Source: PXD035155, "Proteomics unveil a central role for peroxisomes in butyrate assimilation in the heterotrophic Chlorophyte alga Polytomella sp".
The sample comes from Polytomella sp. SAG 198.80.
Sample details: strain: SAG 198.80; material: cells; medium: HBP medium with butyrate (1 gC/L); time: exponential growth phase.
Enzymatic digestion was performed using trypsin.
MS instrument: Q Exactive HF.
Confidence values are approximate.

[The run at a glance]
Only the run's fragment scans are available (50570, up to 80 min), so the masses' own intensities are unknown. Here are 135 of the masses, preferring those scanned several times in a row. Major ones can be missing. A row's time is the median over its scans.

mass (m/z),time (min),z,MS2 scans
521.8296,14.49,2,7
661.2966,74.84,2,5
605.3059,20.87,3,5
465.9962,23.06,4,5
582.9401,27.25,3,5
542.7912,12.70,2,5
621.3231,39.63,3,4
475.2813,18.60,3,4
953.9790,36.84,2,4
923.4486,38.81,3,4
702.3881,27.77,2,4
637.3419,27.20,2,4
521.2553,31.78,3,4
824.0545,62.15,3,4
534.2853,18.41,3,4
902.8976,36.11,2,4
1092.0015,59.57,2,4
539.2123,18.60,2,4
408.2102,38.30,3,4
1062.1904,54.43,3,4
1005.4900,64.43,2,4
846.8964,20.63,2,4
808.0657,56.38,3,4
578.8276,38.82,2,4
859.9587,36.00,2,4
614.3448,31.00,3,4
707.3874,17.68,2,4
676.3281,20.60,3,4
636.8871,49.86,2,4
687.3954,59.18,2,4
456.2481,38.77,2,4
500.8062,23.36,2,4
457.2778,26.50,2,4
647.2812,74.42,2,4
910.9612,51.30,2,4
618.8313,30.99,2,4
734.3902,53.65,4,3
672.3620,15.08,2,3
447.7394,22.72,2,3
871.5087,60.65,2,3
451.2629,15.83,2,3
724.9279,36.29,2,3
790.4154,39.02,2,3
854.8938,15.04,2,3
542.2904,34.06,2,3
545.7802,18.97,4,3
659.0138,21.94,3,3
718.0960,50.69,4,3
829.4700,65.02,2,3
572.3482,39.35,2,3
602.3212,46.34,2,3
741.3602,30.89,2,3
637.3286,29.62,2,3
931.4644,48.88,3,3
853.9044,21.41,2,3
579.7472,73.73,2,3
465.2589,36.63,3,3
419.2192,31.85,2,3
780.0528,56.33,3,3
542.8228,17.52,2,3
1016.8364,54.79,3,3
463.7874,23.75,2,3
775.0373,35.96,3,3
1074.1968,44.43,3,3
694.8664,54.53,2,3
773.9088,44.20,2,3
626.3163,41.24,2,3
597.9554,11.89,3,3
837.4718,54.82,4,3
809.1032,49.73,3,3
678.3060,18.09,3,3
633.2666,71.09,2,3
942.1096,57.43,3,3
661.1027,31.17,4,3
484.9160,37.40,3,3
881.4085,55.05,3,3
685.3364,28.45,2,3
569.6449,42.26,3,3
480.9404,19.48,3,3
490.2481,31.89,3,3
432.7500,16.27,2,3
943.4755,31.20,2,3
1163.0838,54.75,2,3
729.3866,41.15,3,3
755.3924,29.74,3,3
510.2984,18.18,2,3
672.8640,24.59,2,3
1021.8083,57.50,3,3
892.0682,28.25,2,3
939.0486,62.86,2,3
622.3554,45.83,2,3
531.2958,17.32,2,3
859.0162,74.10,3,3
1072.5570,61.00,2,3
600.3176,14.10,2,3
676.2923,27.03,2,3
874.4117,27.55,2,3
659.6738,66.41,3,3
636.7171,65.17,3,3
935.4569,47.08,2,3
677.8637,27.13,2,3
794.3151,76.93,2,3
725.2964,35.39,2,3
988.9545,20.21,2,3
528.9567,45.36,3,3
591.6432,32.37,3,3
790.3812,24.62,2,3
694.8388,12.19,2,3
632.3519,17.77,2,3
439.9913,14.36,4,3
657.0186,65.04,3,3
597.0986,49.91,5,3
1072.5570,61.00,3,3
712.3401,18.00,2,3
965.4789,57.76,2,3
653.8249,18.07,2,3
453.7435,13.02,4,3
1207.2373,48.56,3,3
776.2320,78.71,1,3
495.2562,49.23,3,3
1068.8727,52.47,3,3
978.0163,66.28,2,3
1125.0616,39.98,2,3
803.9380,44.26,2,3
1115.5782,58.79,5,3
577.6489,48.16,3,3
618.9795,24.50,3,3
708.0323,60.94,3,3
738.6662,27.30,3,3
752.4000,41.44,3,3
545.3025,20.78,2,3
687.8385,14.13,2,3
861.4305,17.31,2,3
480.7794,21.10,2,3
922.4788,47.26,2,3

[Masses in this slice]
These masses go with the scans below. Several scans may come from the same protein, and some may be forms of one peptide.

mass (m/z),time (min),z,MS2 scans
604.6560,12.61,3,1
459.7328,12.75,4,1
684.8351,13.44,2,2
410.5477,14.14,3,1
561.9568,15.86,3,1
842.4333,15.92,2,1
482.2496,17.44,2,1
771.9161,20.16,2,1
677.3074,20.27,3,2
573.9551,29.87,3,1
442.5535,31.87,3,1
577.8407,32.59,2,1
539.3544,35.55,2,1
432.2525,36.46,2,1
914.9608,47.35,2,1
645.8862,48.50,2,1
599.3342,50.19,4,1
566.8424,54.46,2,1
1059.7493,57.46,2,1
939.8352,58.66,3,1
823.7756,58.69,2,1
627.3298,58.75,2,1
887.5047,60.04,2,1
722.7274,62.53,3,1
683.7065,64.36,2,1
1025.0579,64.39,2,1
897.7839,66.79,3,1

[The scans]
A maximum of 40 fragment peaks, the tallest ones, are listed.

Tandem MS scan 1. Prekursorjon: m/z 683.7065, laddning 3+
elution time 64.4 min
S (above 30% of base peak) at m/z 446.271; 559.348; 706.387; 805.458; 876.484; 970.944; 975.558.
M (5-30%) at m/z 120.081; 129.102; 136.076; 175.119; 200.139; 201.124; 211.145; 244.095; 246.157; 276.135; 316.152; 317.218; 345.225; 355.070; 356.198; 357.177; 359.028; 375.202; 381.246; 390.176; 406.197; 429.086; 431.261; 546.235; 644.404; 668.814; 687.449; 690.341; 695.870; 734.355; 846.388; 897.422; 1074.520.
Ions assigned: F immonium (120.081) | y(1)-H2O (129.102) | b(2) (201.124) | int PI (211.145) | int FQ (276.135) | b(3) (316.152) | y(3) (317.218) | int LFN (375.202) | int PIVA (381.246) | int FQN (390.176) | y(4) (431.261) | b(6) (690.341) | y(6) (706.387) | y(7) (805.458) | b(8)-H2O (846.388) | y(8) (876.484) | y(9) (975.558)
First choice: VTDLFNSSPIVAVFQNIGK
Est. probability: 0.99
Source protein: Uncharacterized protein (PPAR00522_LOCUS13885, A0A6U0WEY4, Polytomella parva)

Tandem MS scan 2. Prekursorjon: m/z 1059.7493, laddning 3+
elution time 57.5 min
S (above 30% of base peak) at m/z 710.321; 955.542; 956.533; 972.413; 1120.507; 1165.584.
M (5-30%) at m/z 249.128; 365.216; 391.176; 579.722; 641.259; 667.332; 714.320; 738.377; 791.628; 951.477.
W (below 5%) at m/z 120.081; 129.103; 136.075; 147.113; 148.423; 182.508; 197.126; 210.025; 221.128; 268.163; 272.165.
Ions assigned: no ion series assigned
First choice: unassigned

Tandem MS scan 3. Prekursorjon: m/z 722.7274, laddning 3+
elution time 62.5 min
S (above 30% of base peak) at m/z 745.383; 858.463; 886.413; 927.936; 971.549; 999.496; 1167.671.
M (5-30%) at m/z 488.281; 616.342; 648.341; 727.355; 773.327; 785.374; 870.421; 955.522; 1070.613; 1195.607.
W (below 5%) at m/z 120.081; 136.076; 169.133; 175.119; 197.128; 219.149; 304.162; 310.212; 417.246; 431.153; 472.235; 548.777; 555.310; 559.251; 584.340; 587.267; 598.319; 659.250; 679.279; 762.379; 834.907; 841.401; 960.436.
Ions assigned: int PV-CO (169.133) | y(1) (175.119) | int PV (197.128) | y(2) (304.162) | int LPV (310.212) | y(3) (417.246) | b(4) (472.235) | y(4) (488.281) | b(10)++ (548.777) | y(10)++ (584.340) | b(5) (587.267) | b(11)++ (598.319) | y(5) (616.342) | y(6) (745.383) | b(7) (773.327) | y(7) (858.463) | b(8) (886.413) | y(8) (971.549) | b(9) (999.496) | y(9) (1070.613) | y(10) (1167.671) | b(11) (1195.607)
First choice: KVEDDEGLLPVLIEQALER
Est. probability: 0.99
Source protein: Aquaporin (PPAR00522_LOCUS2143, A0A7S0Y899, Polytomella parva)

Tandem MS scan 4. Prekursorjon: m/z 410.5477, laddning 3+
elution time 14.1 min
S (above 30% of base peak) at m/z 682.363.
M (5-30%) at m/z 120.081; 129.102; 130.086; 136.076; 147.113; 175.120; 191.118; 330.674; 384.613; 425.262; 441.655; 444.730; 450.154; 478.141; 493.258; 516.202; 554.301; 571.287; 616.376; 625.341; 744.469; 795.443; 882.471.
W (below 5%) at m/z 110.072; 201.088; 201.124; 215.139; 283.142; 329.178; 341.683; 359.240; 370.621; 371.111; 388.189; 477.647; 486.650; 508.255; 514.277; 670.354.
Ions assigned: H immonium (110.072) | F immonium (120.081) | y(1) (175.120) | a(2) (191.118) | int AE (201.088) | int SI (201.124) | int SIGA (329.178) | y(6)++ (341.683) | y(3) (425.262) | y(4) (554.301) | y(5) (625.341) | y(6) (682.363) | y(7) (795.443) | y(8) (882.471)
First choice: FAESIGAEHIR
Est. probability: 0.99
Source protein: Uncharacterized protein (PPAR00522_LOCUS6277, A0A7S0YD33, Polytomella parva)

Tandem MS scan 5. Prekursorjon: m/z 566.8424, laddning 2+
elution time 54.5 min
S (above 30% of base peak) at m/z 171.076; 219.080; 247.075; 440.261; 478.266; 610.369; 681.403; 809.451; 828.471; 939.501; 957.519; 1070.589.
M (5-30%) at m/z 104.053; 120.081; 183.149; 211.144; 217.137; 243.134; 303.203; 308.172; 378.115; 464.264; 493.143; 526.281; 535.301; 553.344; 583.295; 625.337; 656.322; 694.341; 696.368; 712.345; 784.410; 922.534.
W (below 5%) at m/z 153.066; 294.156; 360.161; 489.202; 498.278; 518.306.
Ions assigned: F immonium (120.081) | a(2) (183.149) | b(2) (211.144) | y(4) (478.266) | y(5) (625.337) | y(6) (696.368) | y(7) (809.451) | y(8) (922.534)
First choice: LPLLAFPFSK
Est. probability: 0.99
Source protein: thiamine diphosphokinase (PPAR00522_LOCUS13791, A0A7S0YIY0, Polytomella parva)

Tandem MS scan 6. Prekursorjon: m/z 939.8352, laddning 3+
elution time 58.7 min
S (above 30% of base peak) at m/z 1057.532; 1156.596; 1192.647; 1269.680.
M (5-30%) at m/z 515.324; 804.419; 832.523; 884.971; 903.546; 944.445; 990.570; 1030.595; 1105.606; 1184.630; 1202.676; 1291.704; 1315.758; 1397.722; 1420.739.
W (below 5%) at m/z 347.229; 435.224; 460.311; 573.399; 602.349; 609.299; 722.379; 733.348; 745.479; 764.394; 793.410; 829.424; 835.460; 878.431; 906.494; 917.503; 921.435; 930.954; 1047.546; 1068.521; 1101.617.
Ions assigned: y(3) (347.229) | b(4) (435.224) | y(4) (460.311) | y(5) (573.399) | y(7) (745.479) | b(15)-H2O++ (804.419) | b(8) (829.424) | y(8) (832.523) | y(9) (903.546) | b(9) (944.445) | y(10) (990.570) | b(10) (1057.532) | y(11) (1105.606) | b(11) (1156.596) | y(12) (1192.647) | b(12) (1269.680) | y(13) (1291.704) | b(13) (1397.722) | y(14) (1420.739)
First choice: SYIALGSHDLVIQEVSDSASTALLSIK
Est. probability: 0.99
Source protein: Coatomer subunit epsilon (PPAR00522_LOCUS17891, A0A7S0VBN2, Polytomella parva)

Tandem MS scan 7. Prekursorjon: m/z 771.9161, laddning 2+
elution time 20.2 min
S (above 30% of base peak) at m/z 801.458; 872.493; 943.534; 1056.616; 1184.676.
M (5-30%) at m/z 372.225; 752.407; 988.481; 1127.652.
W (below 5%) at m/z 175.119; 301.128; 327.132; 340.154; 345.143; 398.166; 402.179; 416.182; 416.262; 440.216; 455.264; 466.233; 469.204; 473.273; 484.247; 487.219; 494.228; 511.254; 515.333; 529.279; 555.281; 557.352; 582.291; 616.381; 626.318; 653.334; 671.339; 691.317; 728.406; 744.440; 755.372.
Ions assigned: y(1) (175.119) | int ASEG (345.143) | b(5)-H2O (398.166) | b(5) (416.182) | y(4) (416.262) | b(6)-H2O (469.204) | b(6) (487.219) | y(5) (515.333) | b(7)-H2O (582.291) | y(6) (616.381) | b(8)-H2O (653.334) | b(8) (671.339) | y(7) (744.440) | y(8) (801.458) | y(9) (872.493) | y(10) (943.534) | y(11) (1056.616) | y(12) (1127.652) | y(13) (1184.676)
First choice: AASEGALAAGQTVGAIR
Est. probability: 0.99
Source protein: Cytokinin riboside 5'-monophosphate phosphoribohydrolase (PPAR00522_LOCUS1084, A0A7S0Y9S3, Polytomella parva)

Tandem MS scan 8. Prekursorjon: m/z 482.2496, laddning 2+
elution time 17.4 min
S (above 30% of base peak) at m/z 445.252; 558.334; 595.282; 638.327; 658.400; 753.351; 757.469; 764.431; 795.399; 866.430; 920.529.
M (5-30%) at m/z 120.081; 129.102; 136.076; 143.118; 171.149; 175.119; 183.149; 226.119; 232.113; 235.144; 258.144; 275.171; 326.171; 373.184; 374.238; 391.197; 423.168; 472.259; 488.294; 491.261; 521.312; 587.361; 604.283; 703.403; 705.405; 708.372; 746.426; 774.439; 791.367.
Ions assigned: F immonium (120.081) | y(1) (175.119) | a(2) (183.149) | b(3) (326.171) | y(3)-NH3 (373.184) | y(4) (491.261) | y(5) (638.327) | y(6) (753.351) | y(7) (866.430)
First choice: PLDFTTNR
Est. probability: 0.90
Likely co-fragmented peptide: VYC[Carbamidomethyl]VYVAVGQKR/3 at m/z 481.26, with b(3) (423.168) | y(4) (488.294) | y(5) (587.361) | y(6) (658.400) | y(7) (757.469) | y(8) (920.529)

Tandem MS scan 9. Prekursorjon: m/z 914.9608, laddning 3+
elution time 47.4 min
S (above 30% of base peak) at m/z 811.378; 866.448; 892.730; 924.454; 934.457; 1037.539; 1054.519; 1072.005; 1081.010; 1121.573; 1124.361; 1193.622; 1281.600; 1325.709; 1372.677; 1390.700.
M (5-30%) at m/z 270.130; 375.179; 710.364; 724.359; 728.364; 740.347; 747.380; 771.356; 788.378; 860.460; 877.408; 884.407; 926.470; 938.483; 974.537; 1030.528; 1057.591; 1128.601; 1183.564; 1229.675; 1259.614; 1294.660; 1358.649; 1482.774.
Ions assigned: no ion series assigned
First choice: not identified

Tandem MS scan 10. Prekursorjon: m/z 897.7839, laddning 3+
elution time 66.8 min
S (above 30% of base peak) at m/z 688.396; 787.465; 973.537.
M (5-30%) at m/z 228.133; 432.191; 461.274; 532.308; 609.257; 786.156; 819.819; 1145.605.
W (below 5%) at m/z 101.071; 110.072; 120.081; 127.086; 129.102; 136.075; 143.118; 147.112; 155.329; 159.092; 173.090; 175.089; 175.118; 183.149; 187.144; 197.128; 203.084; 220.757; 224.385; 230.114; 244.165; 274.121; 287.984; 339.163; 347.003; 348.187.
Ions assigned: Q immonium (101.071) | y(1)-H2O (129.102) | y(1) (147.112) | W immonium (159.092) | int AT (173.090) | a(2) (175.089) | b(2) (203.084) | int GVA (228.133) | int TQ (230.114) | b(3) (274.121) | y(4) (348.187) | int MATQ (432.191) | y(5) (461.274) | y(6) (532.308) | y(8) (688.396) | y(9) (787.465) | y(10) (973.537)
First choice: AMATQDDDATLTQLATAWVGVALGGSK
Est. probability: 0.90
Source protein: Coatomer subunit epsilon (PPAR00522_LOCUS17891, A0A7S0VBN2, Polytomella parva)

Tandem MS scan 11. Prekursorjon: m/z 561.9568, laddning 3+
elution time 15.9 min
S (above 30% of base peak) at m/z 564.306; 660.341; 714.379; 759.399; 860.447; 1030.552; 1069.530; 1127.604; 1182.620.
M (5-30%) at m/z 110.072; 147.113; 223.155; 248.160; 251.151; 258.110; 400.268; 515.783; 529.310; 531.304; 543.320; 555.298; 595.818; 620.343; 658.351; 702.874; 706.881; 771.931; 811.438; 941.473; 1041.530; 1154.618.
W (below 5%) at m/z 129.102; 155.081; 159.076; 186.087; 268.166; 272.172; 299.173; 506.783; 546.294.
Ions assigned: int PG (155.081) | a(2) (159.076) | int EQ (258.110) | int LPG (268.166) | y(2) (272.172) | y(3) (400.268) | y(9)++ (515.783) | y(4) (529.310) | y(10)-H2O++ (555.298) | y(10)++ (564.306) | y(5) (658.351) | y(6) (759.399) | y(7) (860.447) | y(9) (1030.552) | y(10) (1127.604)
First choice: GEQELPGLTTEEKPR
Est. probability: 0.99
Source protein: 40S ribosomal protein S6 (PPAR00522_LOCUS1364, A0A7S0UK36, Polytomella parva)

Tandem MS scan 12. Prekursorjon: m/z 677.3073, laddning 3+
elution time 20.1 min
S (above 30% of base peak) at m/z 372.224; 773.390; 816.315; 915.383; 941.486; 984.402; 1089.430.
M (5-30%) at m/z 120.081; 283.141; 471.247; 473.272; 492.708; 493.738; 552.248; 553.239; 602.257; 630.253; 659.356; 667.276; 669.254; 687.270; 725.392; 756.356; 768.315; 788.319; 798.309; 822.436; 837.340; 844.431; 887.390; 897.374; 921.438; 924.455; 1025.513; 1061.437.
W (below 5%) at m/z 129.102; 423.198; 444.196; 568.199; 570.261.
Ions assigned: no ion series assigned
First choice: no peptide assigned

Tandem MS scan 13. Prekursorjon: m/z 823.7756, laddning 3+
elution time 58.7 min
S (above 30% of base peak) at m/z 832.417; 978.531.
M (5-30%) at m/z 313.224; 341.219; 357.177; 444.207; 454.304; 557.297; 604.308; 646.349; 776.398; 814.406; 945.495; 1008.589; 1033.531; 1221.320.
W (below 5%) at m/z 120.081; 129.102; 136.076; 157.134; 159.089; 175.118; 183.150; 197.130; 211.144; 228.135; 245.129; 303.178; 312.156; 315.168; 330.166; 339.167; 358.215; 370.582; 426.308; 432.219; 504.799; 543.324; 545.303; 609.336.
Ions assigned: F immonium (120.081) | y(1)-H2O (129.102) | y(3)-NH3 (315.168) | b(3)-H2O (339.167) | b(3) (357.177) | y(9)++ (432.219) | y(6) (604.308) | b(11)-H2O++ (609.336) | y(8) (776.398) | y(11) (1033.531)
First choice: QDLLPFIISHASLAVSTANSAANK selected as M+1
Est. probability: 0.60
Close rivals: none of these (0.40)
Source protein: Translation initiation factor eIF2B subunit gamma (PPAR00522_LOCUS20252, A0A7S0YP38, Polytomella parva), if the peptide is right

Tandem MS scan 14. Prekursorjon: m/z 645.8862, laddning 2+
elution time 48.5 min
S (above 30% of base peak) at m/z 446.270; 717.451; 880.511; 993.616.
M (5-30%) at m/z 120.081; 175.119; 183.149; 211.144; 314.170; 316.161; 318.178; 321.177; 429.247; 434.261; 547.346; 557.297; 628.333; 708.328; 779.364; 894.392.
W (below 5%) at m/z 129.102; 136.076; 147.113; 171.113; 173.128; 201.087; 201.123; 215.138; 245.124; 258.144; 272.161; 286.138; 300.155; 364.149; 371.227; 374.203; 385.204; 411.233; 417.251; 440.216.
Ions assigned: y(1)-H2O (129.102) | Y immonium (136.076) | y(1) (147.113) | int AV (171.113) | a(2) (173.128) | int PL-CO (183.149) | b(2) (201.123) | int PL (211.144) | y(3) (321.177) | y(4) (434.261) | y(5) (547.346) | y(7) (717.451) | y(8) (880.511)
First choice: LSPLYAVILSSK
Est. probability: 0.99
Source protein: CAF17 C-terminal domain-containing protein (PPAR00522_LOCUS13783, A0A7S0V6Q6, Polytomella parva)

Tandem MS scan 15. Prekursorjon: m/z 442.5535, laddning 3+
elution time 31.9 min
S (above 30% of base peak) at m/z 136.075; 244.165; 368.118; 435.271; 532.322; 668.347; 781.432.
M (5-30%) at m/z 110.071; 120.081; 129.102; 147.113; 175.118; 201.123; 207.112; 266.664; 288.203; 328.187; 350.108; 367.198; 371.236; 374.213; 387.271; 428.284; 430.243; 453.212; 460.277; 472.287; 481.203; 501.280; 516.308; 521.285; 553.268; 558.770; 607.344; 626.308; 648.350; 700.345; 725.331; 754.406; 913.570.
Ions assigned: H immonium (110.071) | F immonium (120.081) | y(1) (175.118) | y(4)++ (266.664) | y(2) (288.203) | b(3)-H2O (350.108) | b(3) (368.118) | y(3) (435.271) | a(4) (453.212) | b(4) (481.203) | y(4) (532.322)
First choice: DDHLPTDPFLR
Est. probability: 0.99
Source protein: CAF17 C-terminal domain-containing protein (PPAR00522_LOCUS13783, A0A7S0V6Q6, Polytomella parva)

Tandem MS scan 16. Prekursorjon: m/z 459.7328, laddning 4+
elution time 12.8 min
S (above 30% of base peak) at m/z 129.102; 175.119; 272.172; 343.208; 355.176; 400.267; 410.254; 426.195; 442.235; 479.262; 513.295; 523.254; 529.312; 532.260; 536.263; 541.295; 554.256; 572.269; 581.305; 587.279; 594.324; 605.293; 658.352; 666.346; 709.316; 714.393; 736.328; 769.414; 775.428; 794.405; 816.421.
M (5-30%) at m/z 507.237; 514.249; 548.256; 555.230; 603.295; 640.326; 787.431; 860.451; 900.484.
Ions assigned: y(1) (175.119) | y(2) (272.172) | y(3) (400.267) | y(4) (529.312) | y(5) (658.352) | b(6) (709.316) | y(7) (860.451)
First choice: KGEQELPGLTTEEKPR, carrying an aluminium ion in place of three protons (+23.958 Da) at an undetermined site
Est. probability: 0.40
Close rivals: none of these (0.60)
Source protein: 40S ribosomal protein S6 (PPAR00522_LOCUS1364, A0A7S0UK36, Polytomella parva), if the peptide is right

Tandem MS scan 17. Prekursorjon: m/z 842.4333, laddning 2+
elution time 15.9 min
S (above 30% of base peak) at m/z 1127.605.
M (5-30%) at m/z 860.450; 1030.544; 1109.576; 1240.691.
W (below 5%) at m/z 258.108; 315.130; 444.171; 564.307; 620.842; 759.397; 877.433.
The same neutral mass as scan 11, at another charge and at about the same time. Recurring here: that scan's y(6), y(7), y(9), y(10) and y(10)++.
Ions assigned: int EQ (258.108) | b(3) (315.130) | b(4) (444.171) | y(10)++ (564.307) | y(11)++ (620.842) | y(6) (759.397) | y(7) (860.450) | y(9) (1030.544) | y(10) (1127.605) | y(11) (1240.691)
First choice: GEQELPGLTTEEKPR
Est. probability: 0.90
Source protein: 40S ribosomal protein S6 (PPAR00522_LOCUS1364, A0A7S0UK36, Polytomella parva)

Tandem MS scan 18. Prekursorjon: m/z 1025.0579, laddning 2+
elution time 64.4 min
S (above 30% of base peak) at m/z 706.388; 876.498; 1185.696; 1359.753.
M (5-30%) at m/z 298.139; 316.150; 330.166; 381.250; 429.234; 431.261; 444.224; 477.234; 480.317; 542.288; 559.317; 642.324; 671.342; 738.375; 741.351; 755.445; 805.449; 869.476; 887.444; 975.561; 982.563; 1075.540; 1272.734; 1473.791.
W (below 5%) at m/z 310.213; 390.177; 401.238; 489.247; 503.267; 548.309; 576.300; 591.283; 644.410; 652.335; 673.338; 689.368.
Same neutral mass as scan 1, at another charge and at about the same time. The peaks in common include that scan's b(3), y(4), y(6), y(7), y(8) and y(9).
Ions assigned: b(3)-H2O (298.139) | int PIV (310.213) | b(3) (316.150) | int TDL (330.166) | int PIVA (381.250) | int FQN (390.177) | a(4) (401.238) | b(4) (429.234) | y(4) (431.261) | int TDLF (477.234) | int PIVAV (480.317) | int VFQN (489.247) | y(5)-NH3 (542.288) | a(5) (548.309) | y(5) (559.317) | b(5) (576.300) | y(6)-NH3 (689.368) | y(6) (706.388) | y(7) (805.449) | y(8) (876.498) | y(9) (975.561) | y(11) (1185.696) | y(12) (1272.734) | y(13) (1359.753) | y(14) (1473.791)
First choice: VTDLFNSSPIVAVFQNIGK
Est. probability: 0.99
Source protein: Uncharacterized protein (PPAR00522_LOCUS13885, A0A6U0WEY4, Polytomella parva)

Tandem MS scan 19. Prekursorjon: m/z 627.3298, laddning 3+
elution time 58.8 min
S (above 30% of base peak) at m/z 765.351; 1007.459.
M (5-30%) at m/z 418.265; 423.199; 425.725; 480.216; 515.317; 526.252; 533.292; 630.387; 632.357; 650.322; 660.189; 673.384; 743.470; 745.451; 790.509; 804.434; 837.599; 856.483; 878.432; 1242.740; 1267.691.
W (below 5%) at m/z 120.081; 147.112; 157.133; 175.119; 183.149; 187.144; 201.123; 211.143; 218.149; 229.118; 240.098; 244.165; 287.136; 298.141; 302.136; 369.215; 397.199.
Ions assigned: y(1) (147.112) | y(2)-NH3 (201.123) | y(2) (218.149) | int LD (229.118) | int VDS (302.136) | y(4) (418.265) | b(4) (423.199) | b(5) (480.216) | y(5) (533.292) | y(6) (632.357) | b(7) (650.322) | y(7) (745.451) | b(8) (765.351) | y(8)-NH3 (856.483) | b(9) (878.432)
First choice: DGLHGGLDIEQLVDSIAK
Est. probability: 0.99
Source protein: Uncharacterized protein (PPAR00522_LOCUS10624, A0A7S0UWX3, Polytomella parva)

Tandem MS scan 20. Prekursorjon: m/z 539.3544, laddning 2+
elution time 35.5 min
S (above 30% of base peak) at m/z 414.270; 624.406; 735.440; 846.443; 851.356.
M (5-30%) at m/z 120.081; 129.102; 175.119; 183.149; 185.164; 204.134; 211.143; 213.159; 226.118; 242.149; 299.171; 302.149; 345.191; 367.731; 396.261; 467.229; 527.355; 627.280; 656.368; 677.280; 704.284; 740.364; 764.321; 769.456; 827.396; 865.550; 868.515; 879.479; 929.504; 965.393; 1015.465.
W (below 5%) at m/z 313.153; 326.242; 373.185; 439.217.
Ions assigned: y(1)-H2O (129.102) | int PL-CO (183.149) | a(2) (185.164) | y(2) (204.134) | int PL (211.143) | b(2) (213.159) | int QP (226.118) | int LQ (242.149) | b(3) (326.242) | y(4)-H2O (396.261) | y(4) (414.270) | y(5) (527.355) | y(6) (624.406) | y(7)-NH3 (735.440) | y(8) (865.550)
First choice: VLLQPLPLGK
Est. probability: 0.99
Source protein: Uncharacterized protein (PPAR00522_LOCUS154, A0A7S0YD06, Polytomella parva)

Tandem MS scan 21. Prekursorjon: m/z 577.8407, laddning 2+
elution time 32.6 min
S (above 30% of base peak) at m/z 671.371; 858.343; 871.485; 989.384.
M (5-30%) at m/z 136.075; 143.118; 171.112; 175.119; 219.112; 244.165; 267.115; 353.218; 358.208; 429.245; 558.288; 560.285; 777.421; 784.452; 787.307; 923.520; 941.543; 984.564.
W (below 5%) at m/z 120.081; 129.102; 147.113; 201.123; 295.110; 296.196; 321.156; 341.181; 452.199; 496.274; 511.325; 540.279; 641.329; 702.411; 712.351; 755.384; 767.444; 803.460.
Ions assigned: y(1)-H2O (129.102) | a(2) (143.118) | y(1) (147.113) | b(2) (171.112) | y(2) (244.165) | y(3)-NH3 (341.181) | b(4)-H2O (353.218) | y(3) (358.208) | y(4) (429.245) | y(5)-H2O (540.279) | y(5) (558.288) | y(6) (671.371) | y(7) (784.452) | y(8) (871.485) | y(9) (984.564)
First choice: AVLSILEANPK
Est. probability: 0.99
Source protein: Translation initiation factor eIF2B subunit gamma (PPAR00522_LOCUS20252, A0A7S0YP38, Polytomella parva)

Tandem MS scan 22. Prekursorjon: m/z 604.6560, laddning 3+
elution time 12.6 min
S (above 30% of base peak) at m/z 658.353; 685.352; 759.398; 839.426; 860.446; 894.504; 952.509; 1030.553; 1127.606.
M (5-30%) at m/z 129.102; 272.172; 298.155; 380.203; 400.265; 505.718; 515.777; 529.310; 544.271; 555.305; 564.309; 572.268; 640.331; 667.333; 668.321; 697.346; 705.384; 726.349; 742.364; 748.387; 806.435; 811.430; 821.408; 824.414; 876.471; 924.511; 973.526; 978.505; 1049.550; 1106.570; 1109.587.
Compared with scan 17, the neutral mass is about 128.09 Da heavier. Shared peaks include that scan's y(6), y(7), y(9), y(10) and y(10)++. Shifted by that mass: that scan's b(4) to 572.268 (b(5) here).
Ions assigned: y(2) (272.172) | y(6)++ (380.203) | y(3) (400.265) | y(9)++ (515.777) | y(4) (529.310) | a(5) (544.271) | y(10)-H2O++ (555.305) | y(10)++ (564.309) | b(5) (572.268) | y(5) (658.353) | b(6)-NH3 (668.321) | b(6) (685.352) | y(6) (759.398) | a(8) (811.430) | b(8)-H2O (821.408) | b(8) (839.426) | y(7) (860.446) | a(9) (924.511) | b(9) (952.509) | y(8) (973.526) | y(9) (1030.553) | y(10)-H2O (1109.587) | y(10) (1127.606)
First choice: KGEQELPGLTTEEKPR
Est. probability: 0.99
Source protein: 40S ribosomal protein S6 (PPAR00522_LOCUS1364, A0A7S0UK36, Polytomella parva)

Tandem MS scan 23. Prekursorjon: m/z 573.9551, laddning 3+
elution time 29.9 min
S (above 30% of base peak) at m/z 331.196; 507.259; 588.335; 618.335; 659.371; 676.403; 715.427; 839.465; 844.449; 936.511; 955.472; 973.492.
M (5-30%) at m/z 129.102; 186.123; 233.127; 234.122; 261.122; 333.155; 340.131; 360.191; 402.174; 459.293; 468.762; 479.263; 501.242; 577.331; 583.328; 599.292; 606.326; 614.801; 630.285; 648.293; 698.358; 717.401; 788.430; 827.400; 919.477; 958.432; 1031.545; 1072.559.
Ions assigned: y(1)-H2O (129.102) | a(2) (234.122) | b(3) (333.155) | b(4)-H2O (402.174) | y(4) (459.293) | b(5)-H2O (501.242) | y(5) (588.335) | b(6)-H2O (630.285) | b(6) (648.293) | y(6) (659.371) | y(8) (844.449) | y(9)-H2O (955.472) | y(9) (973.492) | y(10) (1072.559)
First choice: NFASVEVEGQAEQALK
Est. probability: 0.90
Source protein: Uncharacterized protein (PPAR00522_LOCUS7895, A0A7S0YI07, Polytomella parva)

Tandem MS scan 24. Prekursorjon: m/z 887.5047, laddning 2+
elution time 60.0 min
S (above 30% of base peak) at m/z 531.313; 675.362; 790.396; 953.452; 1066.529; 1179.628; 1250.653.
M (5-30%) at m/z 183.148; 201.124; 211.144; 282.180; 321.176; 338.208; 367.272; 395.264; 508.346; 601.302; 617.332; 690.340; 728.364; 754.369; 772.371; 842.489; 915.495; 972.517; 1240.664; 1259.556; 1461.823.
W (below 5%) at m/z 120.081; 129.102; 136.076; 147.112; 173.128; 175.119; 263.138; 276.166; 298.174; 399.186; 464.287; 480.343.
Ions assigned: y(1)-H2O (129.102) | Y immonium (136.076) | y(1) (147.112) | a(2) (173.128) | int LP-CO (183.148) | b(2) (201.124) | int LP (211.144) | int PIA (282.180) | int SPL (298.174) | y(3) (321.176) | int LPIA (395.264) | int PIALL (508.346) | y(5) (531.313) | y(12)-NH3++ (617.332) | y(7) (675.362) | y(8)-H2O (772.371) | y(8) (790.396) | y(9) (953.452) | y(10) (1066.529) | y(11) (1179.628) | y(12) (1250.653)
First choice: SLLPIALLYN[Deamidated]GSPLSSK
Est. probability: 0.99
Source protein: Uncharacterized protein (PPAR00522_LOCUS13885, A0A6U0WEY4, Polytomella parva)

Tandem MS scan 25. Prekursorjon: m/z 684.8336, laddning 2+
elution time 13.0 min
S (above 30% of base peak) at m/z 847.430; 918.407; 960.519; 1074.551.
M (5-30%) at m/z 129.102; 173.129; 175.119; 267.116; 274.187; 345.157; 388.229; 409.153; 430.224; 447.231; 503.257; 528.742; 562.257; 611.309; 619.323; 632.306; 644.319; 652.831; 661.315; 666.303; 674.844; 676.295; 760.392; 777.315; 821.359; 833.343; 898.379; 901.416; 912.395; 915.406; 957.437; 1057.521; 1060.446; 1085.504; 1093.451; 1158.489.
Ions assigned: y(1) (175.119) | a(2) (267.116) | y(2) (274.187) | b(3)-CH4SO (345.157) | y(3) (388.229) | b(3) (409.153) | y(4) (503.257) | y(10)++ (611.309) | y(5) (632.306) | prec-CH4SO++ (652.831) | y(6) (760.392) | y(7) (847.430) | y(8) (960.519) | y(9)-NH3 (1057.521) | y(9) (1074.551)
First choice: M[Oxidation]FNLSKEDNVR
Est. probability: 0.99
Source protein: 40S ribosomal protein S6 (PPAR00522_LOCUS1364, A0A7S0UK36, Polytomella parva)

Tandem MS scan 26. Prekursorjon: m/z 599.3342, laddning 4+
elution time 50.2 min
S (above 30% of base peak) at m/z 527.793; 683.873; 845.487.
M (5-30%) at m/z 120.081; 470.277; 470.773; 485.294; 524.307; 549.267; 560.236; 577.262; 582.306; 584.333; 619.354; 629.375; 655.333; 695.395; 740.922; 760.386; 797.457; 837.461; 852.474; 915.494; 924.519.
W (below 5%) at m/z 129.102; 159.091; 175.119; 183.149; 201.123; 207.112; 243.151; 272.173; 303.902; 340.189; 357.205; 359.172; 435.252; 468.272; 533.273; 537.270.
Ions assigned: F immonium (120.081) | y(1) (175.119) | a(2) (207.112) | y(4)++ (243.151) | y(2) (272.173) | y(4)-NH3 (468.272) | y(9)++ (470.277) | y(4) (485.294) | int PILEA (524.307) | a(5) (549.267) | b(5)-NH3 (560.236) | b(5) (577.262) | y(5)-NH3 (582.306) | y(12)++ (619.354) | y(13)++ (683.873) | y(6)-NH3 (695.395) | y(16)++ (845.487) | b(8) (915.494)
First choice: FSDNIKPILEALNAGVLNGRPR
Est. probability: 0.90
Source protein: Uncharacterized protein (PPAR00522_LOCUS13885, A0A6U0WEY4, Polytomella parva)

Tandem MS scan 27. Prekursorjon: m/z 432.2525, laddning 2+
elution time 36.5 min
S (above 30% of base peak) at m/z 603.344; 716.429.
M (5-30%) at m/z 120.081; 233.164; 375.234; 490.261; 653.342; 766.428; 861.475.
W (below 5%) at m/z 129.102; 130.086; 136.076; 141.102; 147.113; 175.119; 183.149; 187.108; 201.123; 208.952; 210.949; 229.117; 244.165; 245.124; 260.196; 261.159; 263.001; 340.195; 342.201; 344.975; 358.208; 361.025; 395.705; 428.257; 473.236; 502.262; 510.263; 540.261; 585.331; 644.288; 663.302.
Ions assigned: F immonium (120.081) | y(1) (175.119) | int LS (201.123) | int LD (229.117) | a(2) (233.164) | y(2)-NH3 (245.124) | b(2) (261.159) | int LLD (342.201) | y(3)-NH3 (358.208) | y(3) (375.234) | y(4)-NH3 (473.236) | y(4) (490.261) | y(5)-H2O (585.331) | y(5) (603.344) | y(6) (716.429)
First choice: FLLDLSR
Est. probability: 0.90
Source protein: CAF17 C-terminal domain-containing protein (PPAR00522_LOCUS13783, A0A7S0V6Q6, Polytomella parva)

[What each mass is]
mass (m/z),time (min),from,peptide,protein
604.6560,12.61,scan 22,KGEQELPGLTTEEKPR,40S ribosomal protein S6 (A0A7S0UK36)
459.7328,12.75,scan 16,"KGEQELPGLTTEEKPR plus an aluminium ion in place of three protons (+23.958 Da), site not determined (only a guess)","40S ribosomal protein S6 (A0A7S0UK36), if the peptide is right"
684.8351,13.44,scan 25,M[Oxidation]FNLSKEDNVR,40S ribosomal protein S6 (A0A7S0UK36)
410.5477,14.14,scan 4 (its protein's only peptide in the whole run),FAESIGAEHIR,Uncharacterized protein (A0A7S0YD33) (rests on one peptide)
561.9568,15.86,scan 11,GEQELPGLTTEEKPR,40S ribosomal protein S6 (A0A7S0UK36)
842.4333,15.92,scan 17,GEQELPGLTTEEKPR,40S ribosomal protein S6 (A0A7S0UK36)
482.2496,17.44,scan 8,PLDFTTNR,-
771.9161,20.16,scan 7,AASEGALAAGQTVGAIR,Cytokinin riboside 5'-monophosphate phosphoribohydrolase (A0A7S0Y9S3)
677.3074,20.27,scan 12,no label,-
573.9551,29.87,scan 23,NFASVEVEGQAEQALK,Uncharacterized protein (A0A7S0YI07)
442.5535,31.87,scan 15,DDHLPTDPFLR,CAF17 C-terminal domain-containing protein (A0A7S0V6Q6)
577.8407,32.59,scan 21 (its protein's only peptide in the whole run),AVLSILEANPK,Translation initiation factor eIF2B subunit gamma (A0A7S0YP38) (rests on one peptide)
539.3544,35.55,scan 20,VLLQPLPLGK,Uncharacterized protein (A0A7S0YD06)
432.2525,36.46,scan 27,FLLDLSR,CAF17 C-terminal domain-containing protein (A0A7S0V6Q6)
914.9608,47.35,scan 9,no label,-
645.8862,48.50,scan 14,LSPLYAVILSSK,CAF17 C-terminal domain-containing protein (A0A7S0V6Q6)
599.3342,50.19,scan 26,FSDNIKPILEALNAGVLNGRPR,Uncharacterized protein (A0A6U0WEY4)
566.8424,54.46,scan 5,LPLLAFPFSK,thiamine diphosphokinase (A0A7S0YIY0)
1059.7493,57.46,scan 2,no label,-
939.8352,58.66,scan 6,SYIALGSHDLVIQEVSDSASTALLSIK,Coatomer subunit epsilon (A0A7S0VBN2)
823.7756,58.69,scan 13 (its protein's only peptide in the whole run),QDLLPFIISHASLAVSTANSAANK selected as M+1 (uncertain),"Translation initiation factor eIF2B subunit gamma (A0A7S0YP38), if the peptide is right (rests on one peptide)"
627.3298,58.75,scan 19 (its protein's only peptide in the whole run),DGLHGGLDIEQLVDSIAK,Uncharacterized protein (A0A7S0UWX3) (rests on one peptide)
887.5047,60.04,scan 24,SLLPIALLYN[Deamidated]GSPLSSK,Uncharacterized protein (A0A6U0WEY4)
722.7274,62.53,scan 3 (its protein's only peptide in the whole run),KVEDDEGLLPVLIEQALER,Aquaporin (A0A7S0Y899) (rests on one peptide)
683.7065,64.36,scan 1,VTDLFNSSPIVAVFQNIGK,Uncharacterized protein (A0A6U0WEY4)
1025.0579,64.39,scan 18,VTDLFNSSPIVAVFQNIGK,Uncharacterized protein (A0A6U0WEY4)
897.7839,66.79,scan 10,AMATQDDDATLTQLATAWVGVALGGSK,Coatomer subunit epsilon (A0A7S0VBN2)

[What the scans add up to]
- Scans 1, 18, 24 and 26: 3 peptides of Uncharacterized protein (PPAR00522_LOCUS13885, A0A6U0WEY4, Polytomella parva). These scans cover residues 19-37, 110-131 and 153-169 of its 235 residues.
- Scans 6 and 10: 2 peptides of Coatomer subunit epsilon (PPAR00522_LOCUS17891, A0A7S0VBN2, Polytomella parva). These scans cover residues 45-71 and 157-183 of its 288 residues.
- Scans 11, 17, 22 and 25: 3 peptides of 40S ribosomal protein S6 (PPAR00522_LOCUS1364, A0A7S0UK36, Polytomella parva). These scans cover residues 118-133 and 146-156 of its 250 residues. Scan 16 may belong here too.
- Scans 14, 15 and 27: 3 peptides of CAF17 C-terminal domain-containing protein (PPAR00522_LOCUS13783, A0A7S0V6Q6, Polytomella parva). These scans cover residues 70-81, 100-106 and 141-151 of its 349 residues.